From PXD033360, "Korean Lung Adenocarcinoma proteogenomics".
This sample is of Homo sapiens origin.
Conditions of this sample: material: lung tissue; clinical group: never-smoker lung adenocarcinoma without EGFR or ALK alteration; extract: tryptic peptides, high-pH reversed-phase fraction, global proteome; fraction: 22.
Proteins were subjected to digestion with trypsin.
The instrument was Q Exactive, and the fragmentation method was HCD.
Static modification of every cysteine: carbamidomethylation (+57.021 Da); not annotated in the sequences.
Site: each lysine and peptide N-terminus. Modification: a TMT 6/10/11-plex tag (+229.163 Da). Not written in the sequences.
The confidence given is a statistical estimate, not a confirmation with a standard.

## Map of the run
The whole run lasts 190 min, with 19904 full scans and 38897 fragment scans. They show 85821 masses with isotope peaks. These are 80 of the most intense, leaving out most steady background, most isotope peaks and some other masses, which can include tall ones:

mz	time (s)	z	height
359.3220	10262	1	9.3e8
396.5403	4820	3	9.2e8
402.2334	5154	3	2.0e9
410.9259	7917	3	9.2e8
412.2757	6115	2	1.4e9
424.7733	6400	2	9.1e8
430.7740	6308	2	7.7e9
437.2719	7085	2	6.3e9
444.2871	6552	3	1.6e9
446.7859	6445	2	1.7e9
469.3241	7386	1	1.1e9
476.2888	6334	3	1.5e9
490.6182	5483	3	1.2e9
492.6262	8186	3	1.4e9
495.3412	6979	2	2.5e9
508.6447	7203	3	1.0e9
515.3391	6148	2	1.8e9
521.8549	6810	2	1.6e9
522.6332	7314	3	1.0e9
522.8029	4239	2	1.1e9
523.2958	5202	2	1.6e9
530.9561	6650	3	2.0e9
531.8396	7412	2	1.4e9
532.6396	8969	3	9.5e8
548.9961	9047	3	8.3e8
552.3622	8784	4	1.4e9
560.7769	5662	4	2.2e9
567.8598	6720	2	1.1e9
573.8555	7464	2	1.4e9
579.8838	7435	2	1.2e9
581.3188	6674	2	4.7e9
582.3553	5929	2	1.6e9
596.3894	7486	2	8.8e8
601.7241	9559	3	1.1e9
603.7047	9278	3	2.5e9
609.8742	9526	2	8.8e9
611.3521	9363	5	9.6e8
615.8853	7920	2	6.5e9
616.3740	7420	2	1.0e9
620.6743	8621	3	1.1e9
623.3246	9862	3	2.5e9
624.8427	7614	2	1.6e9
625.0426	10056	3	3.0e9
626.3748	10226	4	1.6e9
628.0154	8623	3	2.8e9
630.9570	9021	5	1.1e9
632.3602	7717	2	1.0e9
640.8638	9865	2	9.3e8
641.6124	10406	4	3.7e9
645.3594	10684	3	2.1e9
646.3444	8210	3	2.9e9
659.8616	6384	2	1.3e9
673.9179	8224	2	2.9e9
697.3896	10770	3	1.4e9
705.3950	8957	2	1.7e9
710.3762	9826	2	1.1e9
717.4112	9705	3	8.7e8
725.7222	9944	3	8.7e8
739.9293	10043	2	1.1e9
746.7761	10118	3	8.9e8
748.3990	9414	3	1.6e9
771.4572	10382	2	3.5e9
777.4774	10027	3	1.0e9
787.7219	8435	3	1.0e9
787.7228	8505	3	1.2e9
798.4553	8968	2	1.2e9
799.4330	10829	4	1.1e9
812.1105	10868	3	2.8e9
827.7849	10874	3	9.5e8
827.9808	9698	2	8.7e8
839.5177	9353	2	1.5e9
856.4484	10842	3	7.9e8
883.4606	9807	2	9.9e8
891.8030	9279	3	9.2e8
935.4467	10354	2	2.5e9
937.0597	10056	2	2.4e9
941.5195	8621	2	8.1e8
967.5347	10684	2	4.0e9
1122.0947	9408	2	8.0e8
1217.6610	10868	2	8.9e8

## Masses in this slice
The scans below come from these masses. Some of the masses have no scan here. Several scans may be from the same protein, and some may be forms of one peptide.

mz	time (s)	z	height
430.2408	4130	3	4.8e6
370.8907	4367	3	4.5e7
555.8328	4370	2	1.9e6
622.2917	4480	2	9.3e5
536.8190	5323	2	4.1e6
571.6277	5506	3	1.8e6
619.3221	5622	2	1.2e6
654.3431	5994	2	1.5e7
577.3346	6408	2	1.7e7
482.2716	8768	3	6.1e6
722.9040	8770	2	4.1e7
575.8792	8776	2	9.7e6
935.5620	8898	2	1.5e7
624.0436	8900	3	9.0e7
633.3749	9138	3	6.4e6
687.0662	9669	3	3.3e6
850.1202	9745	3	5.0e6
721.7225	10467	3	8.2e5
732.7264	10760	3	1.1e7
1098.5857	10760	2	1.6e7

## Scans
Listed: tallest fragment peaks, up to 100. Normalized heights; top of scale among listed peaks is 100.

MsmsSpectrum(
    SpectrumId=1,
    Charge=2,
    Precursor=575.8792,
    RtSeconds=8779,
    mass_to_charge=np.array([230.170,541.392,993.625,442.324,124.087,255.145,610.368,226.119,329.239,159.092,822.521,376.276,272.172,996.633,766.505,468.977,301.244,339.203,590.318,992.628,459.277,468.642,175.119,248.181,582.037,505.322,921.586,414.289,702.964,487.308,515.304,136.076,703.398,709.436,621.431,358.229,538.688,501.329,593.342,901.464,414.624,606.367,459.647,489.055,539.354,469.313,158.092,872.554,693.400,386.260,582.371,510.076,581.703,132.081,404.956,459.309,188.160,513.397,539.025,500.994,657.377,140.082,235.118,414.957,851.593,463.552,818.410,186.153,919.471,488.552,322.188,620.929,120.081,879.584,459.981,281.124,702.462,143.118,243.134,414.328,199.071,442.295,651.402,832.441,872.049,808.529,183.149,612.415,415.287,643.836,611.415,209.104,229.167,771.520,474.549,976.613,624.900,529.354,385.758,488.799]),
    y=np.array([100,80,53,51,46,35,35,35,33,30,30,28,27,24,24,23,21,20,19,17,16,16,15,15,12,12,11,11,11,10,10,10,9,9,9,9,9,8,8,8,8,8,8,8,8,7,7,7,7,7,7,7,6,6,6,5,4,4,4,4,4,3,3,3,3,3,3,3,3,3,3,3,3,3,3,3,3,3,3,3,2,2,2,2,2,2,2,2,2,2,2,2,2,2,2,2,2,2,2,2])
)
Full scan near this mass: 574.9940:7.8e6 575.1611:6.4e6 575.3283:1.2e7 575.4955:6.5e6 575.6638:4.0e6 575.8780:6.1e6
Proposed sequence: VLVPQIPR
Confidence in the match: 0.98
Source protein: Alpha-1,6-mannosyl-glycoprotein 2-beta-N-acetylglucosaminyltransferase (MGAT2, Q10469)
Assignments:
158.092	y1-NH3
175.119	y1
230.170	intact tag
255.145	y2-NH3
272.172	y2
301.244	a1
329.239	b1
339.203	internal PQI
414.328	a2
442.324	b2
513.397	a3
541.392	b3
593.342	y5-NH3
610.368	y5
709.436	y6
766.505	b5
822.521	y7
851.593	a6
879.584	b6

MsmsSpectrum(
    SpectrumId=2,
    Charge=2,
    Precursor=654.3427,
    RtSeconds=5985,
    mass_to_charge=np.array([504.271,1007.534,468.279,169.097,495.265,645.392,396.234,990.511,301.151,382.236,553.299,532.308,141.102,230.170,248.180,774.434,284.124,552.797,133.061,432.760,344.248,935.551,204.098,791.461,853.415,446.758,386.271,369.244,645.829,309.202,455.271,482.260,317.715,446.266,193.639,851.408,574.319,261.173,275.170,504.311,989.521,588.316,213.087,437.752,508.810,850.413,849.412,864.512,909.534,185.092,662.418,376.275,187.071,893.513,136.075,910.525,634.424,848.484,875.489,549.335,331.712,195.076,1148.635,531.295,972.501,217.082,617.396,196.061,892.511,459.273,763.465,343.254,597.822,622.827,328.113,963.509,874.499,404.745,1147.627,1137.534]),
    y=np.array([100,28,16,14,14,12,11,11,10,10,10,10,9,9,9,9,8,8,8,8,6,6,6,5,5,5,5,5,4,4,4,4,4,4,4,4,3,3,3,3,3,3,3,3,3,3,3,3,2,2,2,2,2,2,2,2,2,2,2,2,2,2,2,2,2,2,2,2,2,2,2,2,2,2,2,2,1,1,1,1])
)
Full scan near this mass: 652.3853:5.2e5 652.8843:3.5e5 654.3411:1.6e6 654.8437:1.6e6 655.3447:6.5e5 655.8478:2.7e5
Proposed sequence: RYIETDPAN
Confidence in the match: 0.99
Source protein: Gelsolin (GSN, P06396)
Assignments:
133.061	y1
136.075	imm(Y)
141.102	internal PA-CO
169.097	internal PA
185.092	internal DP-CO
187.071	y2-NH3
204.098	y2
213.087	internal DP
217.082	internal TD
230.170	intact tag
284.124	y3-NH3
301.151	y3
386.271	b1
396.234	b4 2+
437.752	b5-H2O 2+
446.758	b5 2+
495.265	b6-H2O 2+
504.271	b6 2+
532.308	b2-NH3
549.335	b2
552.797	b7 2+
553.299	b7 2+ isotope
588.316	b8 2+
634.424	a3
645.392	b3-NH3
645.829	parent-NH3 2+
662.418	b3
763.465	a4
774.434	b4-NH3
791.461	b4
864.512	a5
874.499	b5-H2O
875.489	b5-NH3
892.511	b5
989.521	b6-H2O
990.511	b6-NH3
1007.534	b6

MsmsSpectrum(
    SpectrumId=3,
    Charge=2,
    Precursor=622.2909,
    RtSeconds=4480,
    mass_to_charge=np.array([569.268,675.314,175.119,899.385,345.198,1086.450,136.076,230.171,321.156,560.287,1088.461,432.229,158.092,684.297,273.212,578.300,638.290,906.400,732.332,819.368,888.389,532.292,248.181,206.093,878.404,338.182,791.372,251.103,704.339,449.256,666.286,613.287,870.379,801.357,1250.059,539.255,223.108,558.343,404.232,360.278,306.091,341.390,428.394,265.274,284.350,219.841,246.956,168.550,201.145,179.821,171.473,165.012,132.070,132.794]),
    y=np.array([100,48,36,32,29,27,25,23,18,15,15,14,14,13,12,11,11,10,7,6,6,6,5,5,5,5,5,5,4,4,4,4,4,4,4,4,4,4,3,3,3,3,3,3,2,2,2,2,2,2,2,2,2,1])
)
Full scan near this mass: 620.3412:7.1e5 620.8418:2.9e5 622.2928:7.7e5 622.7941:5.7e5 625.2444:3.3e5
Proposed sequence: DSQDGSSYR
Confidence in the match: 0.99
Source protein: LIM and SH3 domain protein 1 (LASP1, Q14847)
Assignments:
136.076	imm(Y)
158.092	y1-NH3
175.119	y1
223.108	internal SY-CO
230.171	intact tag
251.103	internal SY
321.156	y2-NH3
338.182	y2
345.198	b1
404.232	a2
432.229	b2
532.292	a3
560.287	b3
569.268	y5
613.287	parent-H2O 2+
666.286	y6-H2O
675.314	b4
684.297	y6
704.339	a5
732.332	b5
791.372	a6
801.357	b6-H2O
819.368	b6
878.404	a7
888.389	b7-H2O
899.385	y8
906.400	b7

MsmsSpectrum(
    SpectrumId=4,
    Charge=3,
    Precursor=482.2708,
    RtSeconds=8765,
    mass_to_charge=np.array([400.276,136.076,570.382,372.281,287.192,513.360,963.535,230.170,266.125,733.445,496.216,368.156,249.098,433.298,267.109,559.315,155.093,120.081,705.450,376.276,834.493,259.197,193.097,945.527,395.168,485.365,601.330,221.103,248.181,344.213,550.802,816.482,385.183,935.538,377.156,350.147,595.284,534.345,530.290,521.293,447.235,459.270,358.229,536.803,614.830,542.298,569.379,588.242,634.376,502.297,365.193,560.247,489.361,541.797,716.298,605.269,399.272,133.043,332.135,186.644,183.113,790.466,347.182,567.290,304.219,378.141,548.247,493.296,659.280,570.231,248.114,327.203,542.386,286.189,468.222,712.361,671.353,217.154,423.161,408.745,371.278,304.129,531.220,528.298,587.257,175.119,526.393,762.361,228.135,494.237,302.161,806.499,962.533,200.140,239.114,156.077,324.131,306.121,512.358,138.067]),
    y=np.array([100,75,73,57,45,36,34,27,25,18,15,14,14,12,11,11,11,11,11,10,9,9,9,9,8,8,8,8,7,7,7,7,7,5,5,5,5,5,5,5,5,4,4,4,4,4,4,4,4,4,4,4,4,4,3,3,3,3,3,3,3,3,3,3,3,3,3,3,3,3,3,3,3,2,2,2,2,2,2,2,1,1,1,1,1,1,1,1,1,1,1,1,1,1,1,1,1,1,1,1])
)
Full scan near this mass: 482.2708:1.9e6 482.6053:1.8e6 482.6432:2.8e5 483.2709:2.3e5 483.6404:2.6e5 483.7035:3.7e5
Proposed sequence: GILGYTEHQVV
Confidence in the match: 0.99
Source protein: Glyceraldehyde-3-phosphate dehydrogenase (GAPDH, P04406)
Assignments:
136.076	imm(Y)
200.140	internal QV-CO
217.154	y2
228.135	internal QV
230.170	intact tag
239.114	internal EH-CO
249.098	internal EH-H2O
259.197	a1
266.125	internal HQ
267.109	internal EH
287.192	b1
327.203	y3-H2O
350.147	internal TEH-H2O
365.193	internal HQV
368.156	internal TEH
372.281	a2
377.156	internal EHQ-H2O
395.168	internal EHQ
400.276	b2
485.365	a3
494.237	internal EHQV
496.216	internal TEHQ
513.360	b3
531.220	internal YTEH
541.797	b8-H2O 2+
542.298	b8-H2O 2+ isotope
542.386	a4
550.802	b8 2+
570.382	b4
614.830	b9 2+
705.450	a5
712.361	y6
733.445	b5
806.499	a6
816.482	b6-H2O
834.493	b6
935.538	a7
945.527	b7-H2O
963.535	b7

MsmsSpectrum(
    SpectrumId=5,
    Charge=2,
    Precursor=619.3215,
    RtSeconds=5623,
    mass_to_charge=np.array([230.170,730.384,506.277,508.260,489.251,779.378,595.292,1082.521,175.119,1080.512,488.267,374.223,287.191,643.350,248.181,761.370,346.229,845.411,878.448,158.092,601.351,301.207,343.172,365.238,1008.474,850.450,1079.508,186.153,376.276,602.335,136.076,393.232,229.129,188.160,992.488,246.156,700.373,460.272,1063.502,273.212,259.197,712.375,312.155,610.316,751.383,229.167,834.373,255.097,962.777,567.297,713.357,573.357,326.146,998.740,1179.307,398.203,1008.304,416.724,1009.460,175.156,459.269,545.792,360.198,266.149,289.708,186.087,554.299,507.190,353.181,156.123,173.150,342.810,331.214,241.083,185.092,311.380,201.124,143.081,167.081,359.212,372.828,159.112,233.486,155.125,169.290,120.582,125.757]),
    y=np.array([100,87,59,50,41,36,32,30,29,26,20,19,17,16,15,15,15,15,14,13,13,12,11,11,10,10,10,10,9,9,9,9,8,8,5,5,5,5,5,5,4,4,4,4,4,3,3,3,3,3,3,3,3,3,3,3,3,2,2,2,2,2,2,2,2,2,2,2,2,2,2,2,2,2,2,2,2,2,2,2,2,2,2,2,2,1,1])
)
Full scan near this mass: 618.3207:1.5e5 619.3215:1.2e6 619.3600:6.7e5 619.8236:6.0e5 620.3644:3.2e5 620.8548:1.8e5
Proposed sequence: YDSPSVNAR
Confidence in the match: 0.99
Source protein: Alpha-actinin-1 (ACTN1, P12814)
Assignments:
136.076	imm(Y)
158.092	y1-NH3
167.081	internal SP-H2O
175.119	y1
185.092	internal SP
186.087	internal NA
229.129	y2-NH3
230.170	intact tag
246.156	y2
343.172	y3-NH3
360.198	y3
365.238	a1
393.232	b1
398.203	internal PSVN
459.269	y4
508.260	b2
567.297	a3
595.292	b3
610.316	parent-H2O 2+
643.350	y6
712.375	y7-H2O
713.357	y7-NH3
730.384	y7
751.383	a5
761.370	b5-H2O
779.378	b5
845.411	y8
850.450	a6
878.448	b6
992.488	b7

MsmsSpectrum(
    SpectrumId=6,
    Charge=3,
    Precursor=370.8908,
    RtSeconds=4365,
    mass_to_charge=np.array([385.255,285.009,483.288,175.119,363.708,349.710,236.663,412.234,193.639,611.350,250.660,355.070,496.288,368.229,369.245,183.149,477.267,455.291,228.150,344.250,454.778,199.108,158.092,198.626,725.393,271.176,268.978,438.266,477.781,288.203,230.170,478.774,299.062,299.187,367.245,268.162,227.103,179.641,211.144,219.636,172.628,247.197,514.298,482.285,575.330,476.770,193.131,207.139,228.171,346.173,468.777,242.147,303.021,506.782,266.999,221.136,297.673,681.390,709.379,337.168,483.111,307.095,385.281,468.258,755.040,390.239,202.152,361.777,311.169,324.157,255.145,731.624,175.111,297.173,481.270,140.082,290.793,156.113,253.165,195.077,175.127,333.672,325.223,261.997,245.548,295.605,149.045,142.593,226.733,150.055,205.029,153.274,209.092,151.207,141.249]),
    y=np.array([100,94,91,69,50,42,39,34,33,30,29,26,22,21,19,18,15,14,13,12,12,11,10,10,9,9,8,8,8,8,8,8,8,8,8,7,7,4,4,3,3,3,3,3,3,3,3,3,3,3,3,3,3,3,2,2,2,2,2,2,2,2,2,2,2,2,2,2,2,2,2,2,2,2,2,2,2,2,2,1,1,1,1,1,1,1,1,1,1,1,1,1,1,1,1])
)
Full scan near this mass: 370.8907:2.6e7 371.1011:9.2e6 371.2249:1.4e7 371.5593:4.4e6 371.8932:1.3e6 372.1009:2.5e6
Proposed sequence: RNPEPLR
Confidence in the match: 0.99
Source protein: NADH dehydrogenase [ubiquinone] 1 subunit C2 (NDUFC2, O95298) (or a close relative)
Assignments:
158.092	y1-NH3
175.119	y1
183.149	internal PL-CO
193.131	y3 2+
193.639	b1 2+
199.108	internal PE-CO
209.092	internal PE-H2O
211.144	internal PL
227.103	internal PE
230.170	intact tag
242.147	b2-NH3 2+
250.660	b2 2+
271.176	y2-NH3
288.203	y2
297.173	y5-H2O 2+
299.187	b3 2+
324.157	internal PEP
363.708	b4 2+
367.245	y3-H2O
368.229	y3-NH3
385.255	y3
412.234	b5 2+
468.777	b6 2+
483.288	b2-NH3
496.288	y4-H2O
514.298	y4
611.350	y5
709.379	b4-NH3
725.393	y6

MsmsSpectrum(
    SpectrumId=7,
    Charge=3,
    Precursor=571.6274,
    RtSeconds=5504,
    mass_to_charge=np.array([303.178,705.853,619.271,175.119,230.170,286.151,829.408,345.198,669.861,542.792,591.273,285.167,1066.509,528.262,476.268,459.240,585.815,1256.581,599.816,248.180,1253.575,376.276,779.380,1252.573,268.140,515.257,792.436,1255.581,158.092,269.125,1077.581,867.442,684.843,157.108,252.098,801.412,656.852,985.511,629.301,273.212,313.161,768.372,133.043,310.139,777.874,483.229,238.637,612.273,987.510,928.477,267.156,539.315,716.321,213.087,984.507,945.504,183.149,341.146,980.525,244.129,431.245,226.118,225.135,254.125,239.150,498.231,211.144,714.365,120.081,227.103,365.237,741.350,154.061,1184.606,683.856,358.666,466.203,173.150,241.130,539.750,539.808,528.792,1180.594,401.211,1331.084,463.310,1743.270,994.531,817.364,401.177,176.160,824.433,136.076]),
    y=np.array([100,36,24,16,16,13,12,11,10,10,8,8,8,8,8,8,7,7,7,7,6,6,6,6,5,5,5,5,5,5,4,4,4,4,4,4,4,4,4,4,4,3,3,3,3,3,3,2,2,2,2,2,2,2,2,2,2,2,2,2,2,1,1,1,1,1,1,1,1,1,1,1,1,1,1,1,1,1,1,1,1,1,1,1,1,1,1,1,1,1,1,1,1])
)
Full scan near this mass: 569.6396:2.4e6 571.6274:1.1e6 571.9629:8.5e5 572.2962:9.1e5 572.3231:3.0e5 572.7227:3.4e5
Proposed sequence: DNCPLVRNPDQR
Confidence in the match: 0.99
Source protein: Cartilage oligomeric matrix protein (COMP, P49747)
Assignments:
133.043	imm(C(cam))
157.108	y1-H2O
158.092	y1-NH3
175.119	y1
183.149	internal PL-CO
211.144	internal PL
213.087	internal PD
230.170	intact tag
285.167	y2-H2O
286.151	y2-NH3
303.178	y2
341.146	internal PDQ
345.198	b1
401.177	y3-NH3
431.245	a2
459.240	b2
483.229	internal RNPD
498.231	y4-NH3
515.257	y4
542.792	b7 2+
591.273	a3
599.816	b8 2+
612.273	y5-NH3
619.271	b3
629.301	y5
684.843	y11 2+
705.853	b10 2+
716.321	b4
768.372	y6-NH3
801.412	a5
829.408	b5
867.442	y7-NH3
928.477	b6
980.525	y8-NH3
1077.581	y9-NH3

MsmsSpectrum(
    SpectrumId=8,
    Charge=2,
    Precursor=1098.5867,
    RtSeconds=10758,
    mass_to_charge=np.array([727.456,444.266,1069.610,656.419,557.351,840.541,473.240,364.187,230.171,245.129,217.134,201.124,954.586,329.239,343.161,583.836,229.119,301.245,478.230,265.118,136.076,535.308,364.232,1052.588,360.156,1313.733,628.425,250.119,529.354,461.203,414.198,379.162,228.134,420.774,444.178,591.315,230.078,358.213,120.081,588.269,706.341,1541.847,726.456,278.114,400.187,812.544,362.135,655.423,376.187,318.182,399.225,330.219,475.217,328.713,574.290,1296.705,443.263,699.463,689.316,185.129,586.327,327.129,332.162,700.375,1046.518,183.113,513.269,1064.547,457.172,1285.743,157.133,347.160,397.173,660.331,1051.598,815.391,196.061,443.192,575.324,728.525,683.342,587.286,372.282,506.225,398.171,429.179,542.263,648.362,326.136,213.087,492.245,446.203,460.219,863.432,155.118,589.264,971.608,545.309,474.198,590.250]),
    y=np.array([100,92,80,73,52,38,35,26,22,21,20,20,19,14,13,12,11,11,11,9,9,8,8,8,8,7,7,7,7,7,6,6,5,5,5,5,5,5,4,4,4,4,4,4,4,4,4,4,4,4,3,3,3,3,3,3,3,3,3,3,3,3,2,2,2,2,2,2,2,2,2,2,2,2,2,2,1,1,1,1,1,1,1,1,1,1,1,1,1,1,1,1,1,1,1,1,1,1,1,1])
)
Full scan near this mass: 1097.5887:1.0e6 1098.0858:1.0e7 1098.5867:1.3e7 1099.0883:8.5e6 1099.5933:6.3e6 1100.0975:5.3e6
Proposed sequence: VDIVAINDPFIDLNYM[Oxidation]V
Confidence in the match: 0.90
Source protein: Glyceraldehyde-3-phosphate dehydrogenase (GAPDH, P04406)
Assignments:
120.081	imm(F)
136.076	imm(Y)
157.133	internal AI-CO
185.129	internal AI
201.124	y2-CH4SO
213.087	internal DP
217.134	internal PF-CO
228.134	internal IN
229.119	internal DI
230.078	internal ND
230.171	intact tag
245.129	internal PF
250.119	internal NY-CO
278.114	internal NY
301.245	a1
327.129	internal NDP
329.239	b1
343.161	internal IND
358.213	internal PFI
360.156	internal DPF
364.187	y3-CH4SO
376.187	internal FID
399.225	internal DIVA
414.198	internal AIND
444.266	b2
473.240	internal DPFI
474.198	internal NDPF
478.230	y4-CH4SO
506.225	internal DLNY
529.354	a3
557.351	b3
586.327	internal PFIDL
591.315	y5-CH4SO
628.425	a4
656.419	b4
699.463	a5
706.341	y6-CH4SO
727.456	b5
812.544	a6
840.541	b6
954.586	b7
1051.598	b8-H2O
1052.588	b8-NH3
1069.610	b8
1285.743	a10
1296.705	b10-NH3
1313.733	b10
1541.847	b12

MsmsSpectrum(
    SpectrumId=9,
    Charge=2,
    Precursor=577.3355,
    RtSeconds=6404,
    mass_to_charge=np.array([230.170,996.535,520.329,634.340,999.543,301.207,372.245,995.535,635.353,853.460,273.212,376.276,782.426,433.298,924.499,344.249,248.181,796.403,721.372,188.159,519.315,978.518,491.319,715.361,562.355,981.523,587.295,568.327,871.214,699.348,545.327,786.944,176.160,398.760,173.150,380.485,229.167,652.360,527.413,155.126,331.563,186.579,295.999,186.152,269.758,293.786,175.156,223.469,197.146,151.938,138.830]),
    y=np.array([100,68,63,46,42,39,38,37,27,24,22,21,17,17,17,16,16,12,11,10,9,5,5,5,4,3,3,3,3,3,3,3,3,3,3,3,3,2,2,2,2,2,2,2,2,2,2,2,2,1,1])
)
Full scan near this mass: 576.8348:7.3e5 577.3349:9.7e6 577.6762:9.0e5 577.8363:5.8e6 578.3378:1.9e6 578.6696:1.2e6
Proposed sequence: AAFN[Deamidated]SGK
Confidence in the match: 0.99
Source protein: Glyceraldehyde-3-phosphate dehydrogenase (GAPDH, P04406)
Assignments:
230.170	intact tag
273.212	a1
301.207	b1
344.249	a2
372.245	b2
376.276	y1
433.298	y2
491.319	a3
519.315	b3
520.329	y3
568.327	parent-H2O 2+
634.340	b4
635.353	y4
721.372	b5
782.426	y5
853.460	y6

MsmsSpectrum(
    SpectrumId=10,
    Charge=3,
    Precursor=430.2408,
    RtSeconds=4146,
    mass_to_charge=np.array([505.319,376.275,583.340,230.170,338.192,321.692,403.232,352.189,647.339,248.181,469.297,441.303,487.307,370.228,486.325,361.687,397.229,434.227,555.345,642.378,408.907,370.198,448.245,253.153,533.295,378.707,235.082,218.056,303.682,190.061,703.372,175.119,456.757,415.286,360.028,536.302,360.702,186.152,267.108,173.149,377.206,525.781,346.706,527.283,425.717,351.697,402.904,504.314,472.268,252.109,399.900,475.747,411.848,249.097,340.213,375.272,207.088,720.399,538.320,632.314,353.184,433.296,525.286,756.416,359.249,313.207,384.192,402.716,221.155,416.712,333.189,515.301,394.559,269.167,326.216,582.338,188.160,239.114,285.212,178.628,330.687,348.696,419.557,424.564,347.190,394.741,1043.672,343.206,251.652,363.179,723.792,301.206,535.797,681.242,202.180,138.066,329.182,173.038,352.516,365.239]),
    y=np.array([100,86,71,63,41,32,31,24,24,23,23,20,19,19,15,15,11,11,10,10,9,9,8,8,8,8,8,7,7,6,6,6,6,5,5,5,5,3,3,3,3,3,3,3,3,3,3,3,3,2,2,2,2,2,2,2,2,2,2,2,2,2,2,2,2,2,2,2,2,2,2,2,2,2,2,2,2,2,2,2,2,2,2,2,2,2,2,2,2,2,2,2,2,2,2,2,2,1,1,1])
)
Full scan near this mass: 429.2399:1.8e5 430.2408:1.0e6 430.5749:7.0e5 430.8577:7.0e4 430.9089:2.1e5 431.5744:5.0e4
Proposed sequence: M[Oxidation]GVNHEK
Confidence in the match: 0.99
Source protein: Glyceraldehyde-3-phosphate dehydrogenase (GAPDH, P04406)
Assignments:
230.170	intact tag
321.692	y3 2+
359.249	y1-NH3
370.198	y4-NH3 2+
370.228	b2-CH4SO
376.275	y1
377.206	b1
384.192	b5-NH3 2+
408.907	parent-CH4SO 3+
424.564	parent-NH3 3+
434.227	b2
448.245	y6-NH3 2+
456.757	y6 2+
469.297	b3-CH4SO
487.307	y2-H2O
505.319	y2
533.295	b3
583.340	b4-CH4SO
642.378	y3
647.339	b4
720.399	b5-CH4SO
756.416	y4

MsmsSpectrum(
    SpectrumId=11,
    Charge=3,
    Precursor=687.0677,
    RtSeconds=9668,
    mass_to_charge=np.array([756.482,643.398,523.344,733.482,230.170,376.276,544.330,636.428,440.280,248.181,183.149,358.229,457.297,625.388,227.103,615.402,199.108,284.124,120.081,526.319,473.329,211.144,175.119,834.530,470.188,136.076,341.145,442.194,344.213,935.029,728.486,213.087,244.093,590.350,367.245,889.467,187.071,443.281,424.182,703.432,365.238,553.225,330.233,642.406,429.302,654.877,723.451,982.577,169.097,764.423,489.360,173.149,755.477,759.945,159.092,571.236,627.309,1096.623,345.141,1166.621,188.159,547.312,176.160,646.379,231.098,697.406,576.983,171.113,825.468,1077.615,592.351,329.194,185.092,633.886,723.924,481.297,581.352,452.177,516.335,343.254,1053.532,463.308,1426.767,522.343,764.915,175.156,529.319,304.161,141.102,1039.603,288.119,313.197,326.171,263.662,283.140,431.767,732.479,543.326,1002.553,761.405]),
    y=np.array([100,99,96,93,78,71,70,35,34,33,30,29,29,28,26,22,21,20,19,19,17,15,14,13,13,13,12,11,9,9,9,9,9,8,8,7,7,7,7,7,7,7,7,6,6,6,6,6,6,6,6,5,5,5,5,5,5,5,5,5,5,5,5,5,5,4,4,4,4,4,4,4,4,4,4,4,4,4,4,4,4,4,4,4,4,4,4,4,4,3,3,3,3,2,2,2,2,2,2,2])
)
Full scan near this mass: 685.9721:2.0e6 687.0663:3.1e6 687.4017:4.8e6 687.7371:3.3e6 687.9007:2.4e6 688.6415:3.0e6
Proposed sequence: QVSVLPEGGETPLFK
Confidence in the match: 0.99
Source protein: Gelsolin (GSN, P06396)
Assignments:
120.081	imm(F)
171.113	internal TP-CO
183.149	internal LP-CO
187.071	internal EG
199.108	internal TP
211.144	internal LP
213.087	internal ET-H2O
227.103	internal PE
230.170	intact tag
231.098	internal ET
244.093	internal EGG
284.124	internal PEG
288.119	internal GET
330.233	a1
341.145	internal PEGG
345.141	internal GGET
358.229	b1
367.245	y4 2+
376.276	y1
429.302	a2
457.297	b2
470.188	internal PEGGE
516.335	a3
523.344	y2
526.319	b3-H2O
544.330	b3
571.236	internal PEGGET
615.402	a4
625.388	b4-H2O
636.428	y3
643.398	b4
728.486	a5
733.482	y4
756.482	b5
834.530	y5
982.577	b7
1039.603	b8
1077.615	y8
1096.623	b9

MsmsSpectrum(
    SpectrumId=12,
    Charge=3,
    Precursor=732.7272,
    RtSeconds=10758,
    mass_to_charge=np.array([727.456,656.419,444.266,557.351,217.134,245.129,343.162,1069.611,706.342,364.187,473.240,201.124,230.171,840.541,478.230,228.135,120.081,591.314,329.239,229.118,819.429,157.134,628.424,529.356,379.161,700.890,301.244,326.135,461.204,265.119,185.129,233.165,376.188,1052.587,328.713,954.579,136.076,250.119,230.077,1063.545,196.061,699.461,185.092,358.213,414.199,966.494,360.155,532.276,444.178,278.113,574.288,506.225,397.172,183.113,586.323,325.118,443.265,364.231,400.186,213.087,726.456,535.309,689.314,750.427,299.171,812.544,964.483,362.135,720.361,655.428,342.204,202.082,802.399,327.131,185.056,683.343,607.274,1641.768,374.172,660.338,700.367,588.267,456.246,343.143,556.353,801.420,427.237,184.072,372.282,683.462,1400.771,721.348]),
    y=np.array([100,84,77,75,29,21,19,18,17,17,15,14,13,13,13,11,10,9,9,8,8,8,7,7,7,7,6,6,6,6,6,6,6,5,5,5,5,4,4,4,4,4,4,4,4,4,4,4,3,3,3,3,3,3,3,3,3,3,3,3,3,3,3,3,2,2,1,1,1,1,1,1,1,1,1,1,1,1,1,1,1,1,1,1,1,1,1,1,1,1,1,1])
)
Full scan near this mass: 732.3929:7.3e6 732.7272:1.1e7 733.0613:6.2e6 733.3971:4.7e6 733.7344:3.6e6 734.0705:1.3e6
Same neutral mass as scan 8, at another charge and at about the same time. Recurring here: that scan's b1, b2, b3, b4, b5, b6, b7 and b8.
Proposed sequence: VDIVAINDPFIDLNYM[Oxidation]V
Confidence in the match: 0.85
Source protein: Glyceraldehyde-3-phosphate dehydrogenase (GAPDH, P04406)
Assignments:
120.081	imm(F)
136.076	imm(Y)
157.134	internal AI-CO
185.092	internal DP-CO
185.129	internal AI
201.124	y2-CH4SO
202.082	internal ND-CO
213.087	internal DP
217.134	internal PF-CO
228.135	internal IN
229.118	internal DI
230.077	internal ND
230.171	intact tag
245.129	internal PF
250.119	internal NY-CO
265.119	y2
278.113	internal NY
299.171	internal AIN
301.244	a1
327.131	internal NDP
329.239	b1
342.204	internal IDL
343.162	internal IND
358.213	internal PFI
360.155	internal DPF
364.187	y3-CH4SO
376.188	internal FID
414.199	internal AIND
444.266	b2
456.246	internal IDLN
473.240	internal DPFI
478.230	y4-CH4SO
506.225	internal DLNY
529.356	a3
557.351	b3
586.323	internal PFIDL
591.314	y5-CH4SO
628.424	a4
656.419	b4
699.461	a5
700.367	internal PFIDLN
706.342	y6-CH4SO
727.456	b5
812.544	a6
819.429	y7-CH4SO
840.541	b6
954.579	b7
966.494	y8-CH4SO
1052.587	b8-NH3
1063.545	y9-CH4SO
1069.611	b8

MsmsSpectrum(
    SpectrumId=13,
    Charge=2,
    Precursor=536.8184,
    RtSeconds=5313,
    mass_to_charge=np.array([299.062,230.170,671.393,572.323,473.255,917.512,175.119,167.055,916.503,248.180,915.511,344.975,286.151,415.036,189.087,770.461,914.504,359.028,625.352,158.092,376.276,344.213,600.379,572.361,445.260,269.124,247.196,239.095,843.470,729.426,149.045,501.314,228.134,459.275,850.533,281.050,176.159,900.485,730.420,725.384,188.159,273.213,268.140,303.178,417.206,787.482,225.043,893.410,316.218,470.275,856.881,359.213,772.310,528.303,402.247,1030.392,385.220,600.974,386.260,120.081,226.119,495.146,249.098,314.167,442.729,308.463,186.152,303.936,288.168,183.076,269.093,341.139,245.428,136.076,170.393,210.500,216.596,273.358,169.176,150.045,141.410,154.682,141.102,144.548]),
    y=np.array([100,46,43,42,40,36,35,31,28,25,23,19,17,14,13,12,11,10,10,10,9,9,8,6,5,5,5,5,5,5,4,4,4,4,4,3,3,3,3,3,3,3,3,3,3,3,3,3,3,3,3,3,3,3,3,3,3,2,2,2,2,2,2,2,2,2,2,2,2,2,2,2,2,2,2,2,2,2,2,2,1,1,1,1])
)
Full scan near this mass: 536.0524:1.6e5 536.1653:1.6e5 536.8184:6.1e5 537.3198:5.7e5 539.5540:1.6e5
Proposed sequence: NEVVVQR
Confidence in the match: 0.99
Source protein: Gelsolin (GSN, P06396)
Assignments:
158.092	y1-NH3
175.119	y1
230.170	intact tag
286.151	y2-NH3
303.178	y2
316.218	a1
344.213	b1
385.220	y3-NH3
402.247	y3
445.260	a2
473.255	b2
501.314	y4
528.303	parent-NH3 2+
572.323	b3
600.379	y5
671.393	b4
729.426	y6
770.461	b5

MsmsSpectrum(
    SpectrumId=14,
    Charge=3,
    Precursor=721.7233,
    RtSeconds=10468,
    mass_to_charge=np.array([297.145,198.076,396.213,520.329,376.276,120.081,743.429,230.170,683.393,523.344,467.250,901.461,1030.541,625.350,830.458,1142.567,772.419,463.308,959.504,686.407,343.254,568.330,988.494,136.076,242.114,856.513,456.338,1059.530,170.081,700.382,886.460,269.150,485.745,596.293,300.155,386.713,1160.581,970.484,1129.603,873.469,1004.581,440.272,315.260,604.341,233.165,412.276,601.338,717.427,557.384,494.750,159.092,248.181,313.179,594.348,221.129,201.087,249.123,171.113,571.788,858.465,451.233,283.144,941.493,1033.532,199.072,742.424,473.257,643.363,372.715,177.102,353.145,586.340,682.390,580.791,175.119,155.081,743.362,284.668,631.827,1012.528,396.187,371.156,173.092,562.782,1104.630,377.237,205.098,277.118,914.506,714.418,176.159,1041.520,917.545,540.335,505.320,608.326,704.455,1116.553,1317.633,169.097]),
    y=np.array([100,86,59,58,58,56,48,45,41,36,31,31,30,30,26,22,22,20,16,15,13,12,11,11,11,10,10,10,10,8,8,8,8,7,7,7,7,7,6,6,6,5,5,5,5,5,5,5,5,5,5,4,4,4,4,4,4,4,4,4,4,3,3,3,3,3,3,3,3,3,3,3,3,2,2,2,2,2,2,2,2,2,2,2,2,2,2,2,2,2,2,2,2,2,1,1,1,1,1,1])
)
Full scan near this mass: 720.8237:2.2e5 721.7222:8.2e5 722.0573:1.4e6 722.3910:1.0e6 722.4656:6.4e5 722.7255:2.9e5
Proposed sequence: unknown

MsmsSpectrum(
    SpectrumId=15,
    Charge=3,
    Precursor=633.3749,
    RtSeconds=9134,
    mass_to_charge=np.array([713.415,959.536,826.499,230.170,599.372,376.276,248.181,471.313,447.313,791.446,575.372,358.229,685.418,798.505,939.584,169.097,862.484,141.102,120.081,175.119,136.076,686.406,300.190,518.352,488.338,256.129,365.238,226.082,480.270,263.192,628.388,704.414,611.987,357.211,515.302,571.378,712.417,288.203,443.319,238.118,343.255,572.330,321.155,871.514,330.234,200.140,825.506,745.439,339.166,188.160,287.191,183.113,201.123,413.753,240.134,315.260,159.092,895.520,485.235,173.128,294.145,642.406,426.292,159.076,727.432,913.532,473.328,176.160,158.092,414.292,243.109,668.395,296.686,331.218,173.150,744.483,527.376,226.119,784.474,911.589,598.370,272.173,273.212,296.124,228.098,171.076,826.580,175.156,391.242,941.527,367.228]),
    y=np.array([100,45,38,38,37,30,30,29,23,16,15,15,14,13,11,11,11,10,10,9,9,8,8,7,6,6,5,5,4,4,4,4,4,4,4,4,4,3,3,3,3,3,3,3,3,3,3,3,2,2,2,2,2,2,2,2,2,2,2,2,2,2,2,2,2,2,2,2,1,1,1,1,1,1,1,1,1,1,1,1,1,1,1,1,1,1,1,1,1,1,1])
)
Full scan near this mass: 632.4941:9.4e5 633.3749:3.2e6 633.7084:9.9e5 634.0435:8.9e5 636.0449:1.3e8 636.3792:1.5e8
Proposed sequence: GALQNIIPAST[Formyl]GAAK
Confidence in the match: 0.90
Source protein: Glyceraldehyde-3-phosphate dehydrogenase (GAPDH, P04406)
Assignments:
141.102	internal PA-CO
159.076	internal AS
169.097	internal PA
230.170	intact tag
238.118	internal PAS-H2O
243.109	internal QN
256.129	internal PAS
287.191	b1
330.234	a2
358.229	b2
376.276	y1
443.319	a3
447.313	y2
471.313	b3
480.270	y8 2+
518.352	y3
571.378	a4
575.372	y4
599.372	b4
685.418	a5
686.406	y5-H2O
704.414	y5
713.415	b5
791.446	y6
798.505	a6
826.499	b6
862.484	y7
911.589	a7
939.584	b7
941.527	y8-H2O
959.536	y8

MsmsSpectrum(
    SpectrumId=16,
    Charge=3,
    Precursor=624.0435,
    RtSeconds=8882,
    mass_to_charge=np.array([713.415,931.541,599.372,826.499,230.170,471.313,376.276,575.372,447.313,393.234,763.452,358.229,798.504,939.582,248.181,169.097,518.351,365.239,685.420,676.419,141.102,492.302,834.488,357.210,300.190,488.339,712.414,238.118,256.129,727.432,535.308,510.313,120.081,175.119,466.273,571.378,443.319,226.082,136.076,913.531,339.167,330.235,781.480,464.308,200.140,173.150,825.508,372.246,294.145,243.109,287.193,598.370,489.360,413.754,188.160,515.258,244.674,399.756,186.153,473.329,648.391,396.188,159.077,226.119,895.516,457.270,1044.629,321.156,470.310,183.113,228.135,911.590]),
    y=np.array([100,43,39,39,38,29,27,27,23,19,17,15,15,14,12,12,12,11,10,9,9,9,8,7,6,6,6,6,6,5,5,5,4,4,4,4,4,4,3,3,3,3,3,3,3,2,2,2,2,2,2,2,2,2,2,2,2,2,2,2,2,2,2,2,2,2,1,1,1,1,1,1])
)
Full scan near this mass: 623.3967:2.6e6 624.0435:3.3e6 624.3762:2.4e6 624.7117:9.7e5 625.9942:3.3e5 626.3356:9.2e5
Relative to scan 15, this peptide measures about 27.99 Da lighter. Shared peaks include scan 15's b4, b5, b6, b7, y1, y2, y3 and y4. Shifted by that mass, divided by the ion's charge: that scan's y5 to 676.419, y6 to 763.452, y7 to 834.488, y8 to 931.541, y8 2+ to 466.273.
Proposed sequence: GALQNIIPASTGAAK
Confidence in the match: 0.99
Source protein: Glyceraldehyde-3-phosphate dehydrogenase (GAPDH, P04406)
Assignments:
141.102	internal PA-CO
159.077	internal AS
169.097	internal PA
200.140	internal NI-CO
228.135	internal NI
230.170	intact tag
238.118	internal PAS-H2O
243.109	internal QN
256.129	internal PAS
287.193	b1
330.235	a2
358.229	b2
376.276	y1
443.319	a3
447.313	y2
457.270	y8-H2O 2+
466.273	y8 2+
471.313	b3
518.351	y3
571.378	a4
575.372	y4
599.372	b4
676.419	y5
685.420	a5
713.415	b5
763.452	y6
798.504	a6
826.499	b6
834.488	y7
911.590	a7
913.531	y8-H2O
931.541	y8
939.582	b7
1044.629	y9

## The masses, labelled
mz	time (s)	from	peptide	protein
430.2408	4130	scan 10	M[Oxidation]GVNHEK	GAPDH
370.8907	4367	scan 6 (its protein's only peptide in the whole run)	RNPEPLR	NDUFC2 (or a close relative) (rests on one peptide)
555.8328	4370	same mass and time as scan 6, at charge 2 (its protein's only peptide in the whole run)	RNPEPLR	NDUFC2 (or a close relative) (rests on one peptide)
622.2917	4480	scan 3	DSQDGSSYR	LASP1
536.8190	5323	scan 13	NEVVVQR	GSN
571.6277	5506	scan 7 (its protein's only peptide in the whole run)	DNCPLVRNPDQR	COMP (rests on one peptide)
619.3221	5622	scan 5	YDSPSVNAR	ACTN1
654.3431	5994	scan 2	RYIETDPAN	GSN
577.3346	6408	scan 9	AAFN[Deamidated]SGK	GAPDH
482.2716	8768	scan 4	GILGYTEHQVV	GAPDH
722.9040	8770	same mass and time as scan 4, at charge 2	GILGYTEHQVV	GAPDH
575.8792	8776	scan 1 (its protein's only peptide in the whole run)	VLVPQIPR	MGAT2 (rests on one peptide)
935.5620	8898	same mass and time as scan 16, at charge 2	GALQNIIPASTGAAK	GAPDH
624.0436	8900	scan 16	GALQNIIPASTGAAK	GAPDH
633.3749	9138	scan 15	GALQNIIPAST[Formyl]GAAK	GAPDH
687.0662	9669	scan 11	QVSVLPEGGETPLFK	GSN
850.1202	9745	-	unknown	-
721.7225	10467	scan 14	unknown	-
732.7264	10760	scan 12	VDIVAINDPFIDLNYM[Oxidation]V	GAPDH
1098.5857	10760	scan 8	VDIVAINDPFIDLNYM[Oxidation]V	GAPDH

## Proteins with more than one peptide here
- Scans 2, 11 and 13: 3 peptides of Gelsolin (GSN, P06396). These scans cover residues 182-188, 376-390 and 729-737 of its 782 residues.
- Scans 4, 8, 9, 10, 12, 15 and 16: 5 peptides of Glyceraldehyde-3-phosphate dehydrogenase (GAPDH, P04406). These scans cover residues 21-44, 133-139, 201-215 and 272-282 of its 335 residues.